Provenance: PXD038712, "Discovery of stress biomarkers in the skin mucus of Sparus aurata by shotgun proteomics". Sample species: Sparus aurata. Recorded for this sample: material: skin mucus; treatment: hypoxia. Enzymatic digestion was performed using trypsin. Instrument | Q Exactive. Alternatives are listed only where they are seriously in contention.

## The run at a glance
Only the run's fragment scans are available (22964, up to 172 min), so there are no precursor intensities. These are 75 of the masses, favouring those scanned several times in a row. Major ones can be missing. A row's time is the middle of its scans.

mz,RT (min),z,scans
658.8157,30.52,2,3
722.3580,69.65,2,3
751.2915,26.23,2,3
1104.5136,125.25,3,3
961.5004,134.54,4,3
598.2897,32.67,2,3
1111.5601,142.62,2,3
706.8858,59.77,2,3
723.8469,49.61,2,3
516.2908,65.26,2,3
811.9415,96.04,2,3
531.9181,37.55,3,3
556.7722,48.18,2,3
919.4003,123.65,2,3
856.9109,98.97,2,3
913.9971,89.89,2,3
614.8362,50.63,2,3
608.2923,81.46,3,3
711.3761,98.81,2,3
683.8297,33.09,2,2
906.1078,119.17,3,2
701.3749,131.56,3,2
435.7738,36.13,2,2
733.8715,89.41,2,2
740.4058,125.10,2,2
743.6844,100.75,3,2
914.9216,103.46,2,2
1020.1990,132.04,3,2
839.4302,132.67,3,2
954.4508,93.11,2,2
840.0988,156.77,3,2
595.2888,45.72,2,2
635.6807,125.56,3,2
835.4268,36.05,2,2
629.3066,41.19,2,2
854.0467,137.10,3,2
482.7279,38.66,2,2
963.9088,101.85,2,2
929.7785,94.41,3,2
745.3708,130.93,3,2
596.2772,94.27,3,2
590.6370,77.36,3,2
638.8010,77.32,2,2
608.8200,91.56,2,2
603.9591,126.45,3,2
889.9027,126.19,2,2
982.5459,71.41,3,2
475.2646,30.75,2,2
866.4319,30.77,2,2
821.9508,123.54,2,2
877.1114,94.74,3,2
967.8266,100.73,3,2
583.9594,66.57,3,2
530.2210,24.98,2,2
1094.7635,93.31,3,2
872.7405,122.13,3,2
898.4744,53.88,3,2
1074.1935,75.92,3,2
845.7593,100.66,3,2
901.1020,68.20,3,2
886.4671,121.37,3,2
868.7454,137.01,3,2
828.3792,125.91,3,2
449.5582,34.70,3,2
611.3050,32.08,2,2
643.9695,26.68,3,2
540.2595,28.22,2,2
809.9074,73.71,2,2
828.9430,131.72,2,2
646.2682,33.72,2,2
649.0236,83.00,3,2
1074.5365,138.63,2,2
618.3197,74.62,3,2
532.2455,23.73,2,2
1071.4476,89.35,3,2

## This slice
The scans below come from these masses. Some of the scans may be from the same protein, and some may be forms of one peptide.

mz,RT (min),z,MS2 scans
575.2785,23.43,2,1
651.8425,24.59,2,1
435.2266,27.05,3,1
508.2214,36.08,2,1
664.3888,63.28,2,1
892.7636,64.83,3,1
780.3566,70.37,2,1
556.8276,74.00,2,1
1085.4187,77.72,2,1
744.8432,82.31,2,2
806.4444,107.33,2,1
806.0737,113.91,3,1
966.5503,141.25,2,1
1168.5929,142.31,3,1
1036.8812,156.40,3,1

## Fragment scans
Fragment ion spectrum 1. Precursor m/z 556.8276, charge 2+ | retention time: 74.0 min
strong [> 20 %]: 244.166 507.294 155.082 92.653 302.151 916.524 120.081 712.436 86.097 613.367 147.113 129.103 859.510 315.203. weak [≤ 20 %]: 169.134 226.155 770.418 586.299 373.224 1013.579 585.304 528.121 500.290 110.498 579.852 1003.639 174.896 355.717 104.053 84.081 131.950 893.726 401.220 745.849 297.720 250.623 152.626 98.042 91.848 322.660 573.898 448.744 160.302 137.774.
Leading candidate: VPGFVNAIAPK
Reliability: very strong
Alternative assignments: none
Source protein: Phosphatidylinositol transfer protein alpha isoform (PITPNA, A0A671Y6I5)
Fragment ions:
- y1 +K, 147.113
- y2 +P, 244.166
- y3 +A, 315.203
- y6 +NAI, 613.367
- y7 +V, 712.436
- y8 +F, 859.510
- y9 +G, 916.524
- y10 +P, 1013.579
- y10^2+, 507.294
- b4, 401.220
- b5 +V, 500.290
- y1-H2O, 129.103
- a2, 169.134
- a3, 226.155
- a4, 373.224
- internal-PG, 155.082
- internal-PGF, 302.151
- internal-PGFVNA, 586.299
- imm K-NH3, 84.081
- imm L/I, 86.097
- imm F, 120.081

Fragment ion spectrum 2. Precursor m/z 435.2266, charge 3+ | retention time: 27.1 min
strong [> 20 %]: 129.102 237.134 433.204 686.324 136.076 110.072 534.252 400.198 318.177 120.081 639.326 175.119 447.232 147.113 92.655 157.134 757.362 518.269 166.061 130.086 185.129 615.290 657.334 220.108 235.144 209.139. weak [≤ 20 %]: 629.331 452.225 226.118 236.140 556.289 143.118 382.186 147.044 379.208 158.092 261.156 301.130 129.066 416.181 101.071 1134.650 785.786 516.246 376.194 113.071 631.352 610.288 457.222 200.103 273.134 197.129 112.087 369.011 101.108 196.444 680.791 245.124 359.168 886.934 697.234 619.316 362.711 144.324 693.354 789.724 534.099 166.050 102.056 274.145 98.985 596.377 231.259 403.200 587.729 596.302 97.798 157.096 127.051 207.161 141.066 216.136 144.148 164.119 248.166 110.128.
Leading candidate: VHYVGTLTN(+0.98)GNK
Reliability: very strong
Alternative assignments: none
Source protein: peptidylprolyl isomerase (LOC115572251, A0A671TUY9)
Fragment ions:
- y1 +K, 147.113
- y2 +N, 261.156
- y3 +G, 318.177
- y4 +N(+0.98), 433.204
- y5 +T, 534.252
- b2 +VH, 237.134
- b3 +Y, 400.198
- b5 +VG, 556.289
- b6 +T, 657.334
- y1-H2O, 129.102
- y1-NH3, 130.086
- y4-NH3, 416.181
- y5-H2O, 516.246
- y6-H2O, 629.331
- b3-H2O, 382.186
- b6-H2O, 639.326
- a2, 209.139
- internal-HYVG, 457.222
- imm K, 101.108
- imm H, 110.072
- imm Y, 136.076

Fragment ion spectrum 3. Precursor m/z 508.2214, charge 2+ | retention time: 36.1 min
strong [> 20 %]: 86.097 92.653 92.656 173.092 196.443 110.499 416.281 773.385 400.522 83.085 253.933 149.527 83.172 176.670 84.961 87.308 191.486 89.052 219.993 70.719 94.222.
Leading candidate: TAEQC(+57.02)HNR
Reliability: weak
Alternative assignments: none
Source protein: Uncharacterized LOC115595444 (zgc:113263, A0A671UJK3), if the peptide is right
Fragment ions:
- b2 +TA, 173.092

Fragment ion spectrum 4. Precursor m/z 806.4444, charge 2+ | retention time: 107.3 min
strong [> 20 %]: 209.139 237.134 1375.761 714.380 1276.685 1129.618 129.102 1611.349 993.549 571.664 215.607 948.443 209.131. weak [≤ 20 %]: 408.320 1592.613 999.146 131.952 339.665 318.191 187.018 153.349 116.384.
Leading candidate: HVVFGSVVEGLDVVR
Reliability: weak
Alternative assignments: none
Source protein: Peptidyl-prolyl cis-trans isomerase (LOC115592637, A0A671YJV0), if the peptide is right
Fragment ions:
- y11, 1129.618
- y12 +F, 1276.685
- y13 +V, 1375.761
- b2 +HV, 237.134
- b3-H2O, 318.191
- a2, 209.139

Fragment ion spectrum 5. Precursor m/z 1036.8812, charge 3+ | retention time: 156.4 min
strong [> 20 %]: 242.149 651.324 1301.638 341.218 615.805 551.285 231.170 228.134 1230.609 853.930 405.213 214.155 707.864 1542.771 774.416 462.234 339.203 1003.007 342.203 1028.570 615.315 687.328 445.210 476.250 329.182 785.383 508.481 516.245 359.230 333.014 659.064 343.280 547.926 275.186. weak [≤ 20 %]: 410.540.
Leading candidate: VPSMLSTSLNAEALQYLQGYLQAATVQLV
Reliability: weak
Alternative assignments: none
Source protein: Exportin-2 (CSE1L, A0A671U0K0), if the peptide is right
Fragment ions:
- y2 +LV, 231.170
- y3 +Q, 359.230
- b6, 615.315
- b12, 1230.609
- b13 +A, 1301.638
- b15 +LQ, 1542.771
- y3-H2O, 341.218
- y3-NH3, 342.203
- b8-H2O, 785.383
- internal-TVQ, 329.182
- internal-LQY, 405.213
- internal-YLQG, 462.234
- internal-ALQY, 476.250
- internal-PSMLS, 516.245

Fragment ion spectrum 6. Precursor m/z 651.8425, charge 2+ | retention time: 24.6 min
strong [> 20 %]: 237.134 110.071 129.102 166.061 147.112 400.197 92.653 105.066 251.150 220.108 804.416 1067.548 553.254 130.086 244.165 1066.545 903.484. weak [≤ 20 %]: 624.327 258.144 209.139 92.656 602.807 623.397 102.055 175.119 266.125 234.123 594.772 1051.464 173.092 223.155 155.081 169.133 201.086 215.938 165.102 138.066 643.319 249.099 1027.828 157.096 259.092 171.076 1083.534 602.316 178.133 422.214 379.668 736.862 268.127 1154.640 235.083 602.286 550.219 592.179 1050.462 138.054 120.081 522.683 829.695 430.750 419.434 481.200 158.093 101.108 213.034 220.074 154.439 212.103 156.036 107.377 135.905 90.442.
Against scan 2, this peptide measures about 0.99 Da lighter. Shared peaks include scan 2's b2, b3 and y1.
Leading candidate: VHYVGTLTNGNK
Reliability: strong
Alternative assignments: none
Source protein: peptidylprolyl isomerase (LOC115572251, A0A671TUY9)
Fragment ions:
- y1 +K, 147.112
- y8, 804.416
- y9 +V, 903.484
- y10 +Y, 1066.545
- y11^2+ +H, 602.316
- b2 +VH, 237.134
- b3 +Y, 400.197
- y1-H2O, 129.102
- y1-NH3, 130.086
- a2, 209.139
- precursor-NH3^2+, 643.319
- internal-VGT, 258.144
- imm K, 101.108
- imm H, 110.071
- y10 13C, 1067.548

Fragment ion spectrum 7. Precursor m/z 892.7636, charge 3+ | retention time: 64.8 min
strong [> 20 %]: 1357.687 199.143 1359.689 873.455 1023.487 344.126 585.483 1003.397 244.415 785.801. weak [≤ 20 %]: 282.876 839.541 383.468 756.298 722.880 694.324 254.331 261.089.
Leading candidate: VVMETAPEGNQYPGAASTPSHLTYR
Reliability: weak
Alternative assignments: none
Source protein: Serpin domain-containing protein (serpinf1, A0A671VCP1), if the peptide is right
Fragment ions:
- y7, 873.455
- y13, 1357.687
- y19^2+, 1023.487
- b2 +VV, 199.143
- internal-ME, 261.089

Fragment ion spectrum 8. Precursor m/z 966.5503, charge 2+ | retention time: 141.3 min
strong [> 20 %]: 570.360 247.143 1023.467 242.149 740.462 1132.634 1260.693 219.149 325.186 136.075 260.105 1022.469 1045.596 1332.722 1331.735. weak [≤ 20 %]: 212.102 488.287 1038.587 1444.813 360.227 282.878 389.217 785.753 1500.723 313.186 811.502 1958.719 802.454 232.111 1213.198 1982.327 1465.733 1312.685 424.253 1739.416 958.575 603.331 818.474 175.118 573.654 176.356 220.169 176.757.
Leading candidate: VFIQLAQSSFAGLPNLVK
Reliability: very strong
Alternative assignments: none
Source protein: Interferon-induced GTP-binding protein Mx (MX1, A0A671ULV6)
Fragment ions:
- y5, 570.360
- y7 +GL, 740.462
- y8 +A, 811.502
- y9 +F, 958.575
- y10 +S, 1045.596
- y11 +S, 1132.634
- y12 +Q, 1260.693
- y13 +A, 1331.735
- y14 +L, 1444.813
- b2 +VF, 247.143
- b3 +I, 360.227
- b4 +Q, 488.287
- a2, 219.149
- internal-PN, 212.102
- internal-IQ, 242.149
- internal-QLA, 313.186
- internal-LPN, 325.186
- internal-FIQ, 389.217
- internal-PNLV, 424.253

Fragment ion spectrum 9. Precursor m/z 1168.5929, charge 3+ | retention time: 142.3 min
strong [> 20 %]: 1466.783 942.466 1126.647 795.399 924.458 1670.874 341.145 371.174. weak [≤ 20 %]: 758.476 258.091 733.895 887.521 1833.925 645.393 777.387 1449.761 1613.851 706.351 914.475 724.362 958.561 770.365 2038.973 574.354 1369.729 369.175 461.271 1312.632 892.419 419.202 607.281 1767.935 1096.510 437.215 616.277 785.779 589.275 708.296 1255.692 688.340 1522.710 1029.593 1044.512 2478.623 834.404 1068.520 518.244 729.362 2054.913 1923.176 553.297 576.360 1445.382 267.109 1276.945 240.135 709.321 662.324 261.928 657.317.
Leading candidate: EHGLSTVAFPC(+57.02)ISTGIYGFPNEPAAEIALNTVK
Reliability: very strong
Alternative assignments: none
Source protein: Mono-ADP ribosylhydrolase 2 (macrod2, A0A671YPJ0)
Fragment ions:
- y4, 461.271
- y5 +L, 574.354
- y6 +A, 645.393
- y7 +I, 758.476
- y8 +E, 887.521
- y9 +A, 958.561
- y10 +A, 1029.593
- y11 +P, 1126.647
- y12 +E, 1255.692
- y13 +N, 1369.729
- y14 +P, 1466.783
- y14^2+, 733.895
- y15 +F, 1613.851
- y16 +G, 1670.874
- y17 +Y, 1833.925
- b2 +EH, 267.109
- b4 +GL, 437.215
- b7 +STV, 724.362
- b8 +A, 795.399
- b9 +F, 942.466
- b12 +PC(+57.02)I, 1312.632
- y14-NH3, 1449.761
- b4-H2O, 419.202
- b6-H2O, 607.281
- b7-H2O, 706.351
- b8-H2O, 777.387
- b9-H2O, 924.458
- b15-H2O^2+, 770.365
- a9, 914.475
- internal-PAA, 240.135
- internal-PC(+57.02), 258.091
- internal-PNE, 341.145
- internal-EPAA, 369.175
- internal-PC(+57.02)I, 371.174
- internal-FPC(+57.02)I, 518.244
- internal-PAAEIA, 553.297
- internal-PC(+57.02)ISTG, 616.277

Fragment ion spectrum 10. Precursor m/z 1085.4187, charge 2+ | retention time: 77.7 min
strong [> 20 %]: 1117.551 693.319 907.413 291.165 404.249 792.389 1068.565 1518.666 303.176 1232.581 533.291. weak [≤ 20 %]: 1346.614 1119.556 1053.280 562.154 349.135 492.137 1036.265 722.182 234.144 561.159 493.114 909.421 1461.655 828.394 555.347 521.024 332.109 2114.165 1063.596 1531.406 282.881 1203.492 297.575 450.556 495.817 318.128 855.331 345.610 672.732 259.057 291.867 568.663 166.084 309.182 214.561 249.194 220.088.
Leading candidate: DTDC(+57.02)C(+57.02)GDNDPIDVC(+57.02)EIGSK
Reliability: very strong
Alternative assignments: none
Source protein: inorganic diphosphatase (PPA1, A0A671XX14)
Fragment ions:
- y2 +SK, 234.144
- y3 +G, 291.165
- y4 +I, 404.249
- y5 +E, 533.291
- y6 +C(+57.02), 693.319
- y7 +V, 792.389
- y8 +D, 907.413
- y10 +PI, 1117.551
- y11 +D, 1232.581
- y12 +N, 1346.614
- y13 +D, 1461.655
- y14 +G, 1518.666
- b3 +DTD, 332.109
- b4 +C(+57.02), 492.137
- b9, 1053.280
- b9-NH3, 1036.265
- internal-DC(+57.02)C(+57.02)G, 493.114

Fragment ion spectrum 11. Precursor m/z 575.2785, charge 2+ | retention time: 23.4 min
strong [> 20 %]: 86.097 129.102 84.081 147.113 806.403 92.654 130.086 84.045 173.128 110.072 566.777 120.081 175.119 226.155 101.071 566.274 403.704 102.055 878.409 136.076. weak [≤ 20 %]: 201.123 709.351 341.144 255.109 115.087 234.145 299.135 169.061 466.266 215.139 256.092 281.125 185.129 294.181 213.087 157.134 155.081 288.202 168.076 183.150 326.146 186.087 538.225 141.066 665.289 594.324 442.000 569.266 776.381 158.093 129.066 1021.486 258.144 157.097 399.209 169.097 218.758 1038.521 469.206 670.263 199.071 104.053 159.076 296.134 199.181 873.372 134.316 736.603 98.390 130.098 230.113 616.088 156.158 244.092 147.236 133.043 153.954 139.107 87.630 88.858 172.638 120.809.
Leading candidate: QGSAPDQTAFK
Reliability: very strong
Alternative assignments: none
Source protein: Complement component 6, duplicate 2 (LOC115592262, A0A671WTN8)
Fragment ions:
- y1 +K, 147.113
- y2 +F, 294.181
- y4 +TA, 466.266
- y5 +Q, 594.324
- y6 +D, 709.351
- y7 +P, 806.403
- y7^2+, 403.704
- y10 +GSA, 1021.486
- b2 +QG, 186.087
- y1-H2O, 129.102
- y1-NH3, 130.086
- b2-H2O, 168.076
- b2-NH3, 169.061
- b3-H2O, 255.109
- b3-NH3, 256.092
- b4-H2O, 326.146
- b6-H2O, 538.225
- a1, 101.071
- a2, 158.093
- precursor-H2O^2+, 566.274
- internal-PDQ, 341.144
- imm Q-NH3, 84.045
- imm K-NH3, 84.081
- imm F, 120.081
- precursor-H2O^2+ 13C, 566.777

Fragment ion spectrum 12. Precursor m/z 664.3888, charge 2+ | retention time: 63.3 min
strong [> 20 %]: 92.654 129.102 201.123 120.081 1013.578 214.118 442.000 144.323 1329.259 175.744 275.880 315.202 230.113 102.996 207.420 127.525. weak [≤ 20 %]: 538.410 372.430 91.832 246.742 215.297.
Leading candidate: SKVPGFVNAIAPK
Reliability: weak
Alternative assignments: none
Source protein: Phosphatidylinositol transfer protein alpha isoform (PITPNA, A0A671Y6I5), if the peptide is right
Fragment ions:
- b3 +SKV, 315.202
- b10, 1013.578
- y1-H2O, 129.102
- imm F, 120.081

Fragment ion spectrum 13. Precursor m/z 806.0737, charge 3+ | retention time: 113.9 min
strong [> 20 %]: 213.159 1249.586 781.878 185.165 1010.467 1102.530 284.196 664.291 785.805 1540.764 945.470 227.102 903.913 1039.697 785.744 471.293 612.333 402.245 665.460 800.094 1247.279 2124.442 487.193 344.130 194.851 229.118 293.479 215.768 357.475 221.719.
Leading candidate: VIAINVEDPEANALNNISDVQR with a sodium ion in place of a proton (+21.982 Da); the site is not settled
Reliability: weak
Alternative assignments: none
Source protein: inorganic diphosphatase (PPA1, A0A671XX14), if the peptide is right
Fragment ions:
- y3 +VQR, 402.245
- y8, 945.470
- y14^2+, 781.878
- y16^2+ +ED, 903.913
- y18^2+ +NV, 1010.467
- b2 +VI, 213.159
- b3 +A, 284.196
- b10, 1102.530
- a2, 185.165
- internal-VE, 229.118

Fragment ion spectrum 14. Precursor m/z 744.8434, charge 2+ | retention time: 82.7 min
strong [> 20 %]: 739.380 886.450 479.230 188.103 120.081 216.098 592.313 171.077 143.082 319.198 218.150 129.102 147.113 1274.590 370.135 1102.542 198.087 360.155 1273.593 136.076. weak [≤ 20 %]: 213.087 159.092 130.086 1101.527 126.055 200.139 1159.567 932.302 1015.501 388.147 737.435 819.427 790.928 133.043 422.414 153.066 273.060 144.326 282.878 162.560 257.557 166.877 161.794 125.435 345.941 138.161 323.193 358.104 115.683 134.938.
Leading candidate: NTNGSQ(+0.98)FFLC(+57.02)TAK
Reliability: weak
Alternative assignments: NTN(+0.98)GSQFFLC(+57.02)TAK [weak]
Source protein: Peptidyl-prolyl cis-trans isomerase (LOC115592637, A0A671YJV0)
Fragment ions (first sequence):
- y1 +K, 147.113
- y2 +A, 218.150
- y3 +T, 319.198
- y4 +C(+57.02), 479.230
- y5 +L, 592.313
- y6 +F, 739.380
- y7 +F, 886.450
- y8 +Q(+0.98), 1015.501
- y9 +S, 1102.542
- y11 +NG, 1273.593
- b2 +NT, 216.098
- y1-H2O, 129.102
- y1-NH3, 130.086
- y2-H2O, 200.139
- b2-H2O, 198.087
- b4-NH3, 370.135
- a2, 188.103
- internal-TNGS, 360.155
- internal-NGSQ(+0.98), 388.147
- imm F, 120.081
- imm C(cam), 133.043
- y11 13C, 1274.590

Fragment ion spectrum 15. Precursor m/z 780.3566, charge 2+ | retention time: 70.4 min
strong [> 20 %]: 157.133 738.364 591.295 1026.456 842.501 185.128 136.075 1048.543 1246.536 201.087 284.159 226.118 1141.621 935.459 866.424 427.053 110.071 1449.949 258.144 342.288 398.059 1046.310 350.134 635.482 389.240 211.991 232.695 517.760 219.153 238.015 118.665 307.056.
Leading candidate: LAEGYC(+57.02)QFSDIEK
Reliability: very strong
Alternative assignments: none
Source protein: Thyroid hormone receptor interactor 10 (TRIP10, A0A671TZK2)
Fragment ions:
- y3 +IEK, 389.240
- y5 +SD, 591.295
- y6 +F, 738.364
- y7 +Q, 866.424
- y8 +C(+57.02), 1026.456
- y10 +GY, 1246.536
- b2 +LA, 185.128
- y2-H2O, 258.144
- a2, 157.133
- internal-AE, 201.087
- internal-EGY, 350.134
- imm Y, 136.075

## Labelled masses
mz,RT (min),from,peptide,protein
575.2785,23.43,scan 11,QGSAPDQTAFK,"Complement component 6, duplicate 2 (A0A671WTN8)"
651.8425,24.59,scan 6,VHYVGTLTNGNK,peptidylprolyl isomerase (A0A671TUY9)
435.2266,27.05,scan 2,VHYVGTLTN(+0.98)GNK,peptidylprolyl isomerase (A0A671TUY9)
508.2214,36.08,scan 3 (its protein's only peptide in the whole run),TAEQC(+57.02)HNR (uncertain),"Uncharacterized LOC115595444 (A0A671UJK3), if the peptide is right (rests on one peptide)"
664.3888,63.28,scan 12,SKVPGFVNAIAPK (uncertain),"PITPNA, if the peptide is right"
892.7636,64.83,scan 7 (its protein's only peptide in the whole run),VVMETAPEGNQYPGAASTPSHLTYR (uncertain),"serpinf1, if the peptide is right (rests on one peptide)"
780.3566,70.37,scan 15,LAEGYC(+57.02)QFSDIEK,TRIP10
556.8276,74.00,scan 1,VPGFVNAIAPK,PITPNA
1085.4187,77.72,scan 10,DTDC(+57.02)C(+57.02)GDNDPIDVC(+57.02)EIGSK,PPA1
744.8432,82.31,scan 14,NTNGSQ(+0.98)FFLC(+57.02)TAK (site uncertain),Peptidyl-prolyl cis-trans isomerase (A0A671YJV0)
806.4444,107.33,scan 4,HVVFGSVVEGLDVVR (uncertain),"Peptidyl-prolyl cis-trans isomerase (A0A671YJV0), if the peptide is right"
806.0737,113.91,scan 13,"VIAINVEDPEANALNNISDVQR plus a sodium ion in place of a proton (+21.982 Da), site not determined (only a guess)","PPA1, if the peptide is right"
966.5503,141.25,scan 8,VFIQLAQSSFAGLPNLVK,MX1
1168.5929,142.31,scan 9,EHGLSTVAFPC(+57.02)ISTGIYGFPNEPAAEIALNTVK,macrod2
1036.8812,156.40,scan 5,VPSMLSTSLNAEALQYLQGYLQAATVQLV (uncertain),"CSE1L, if the peptide is right"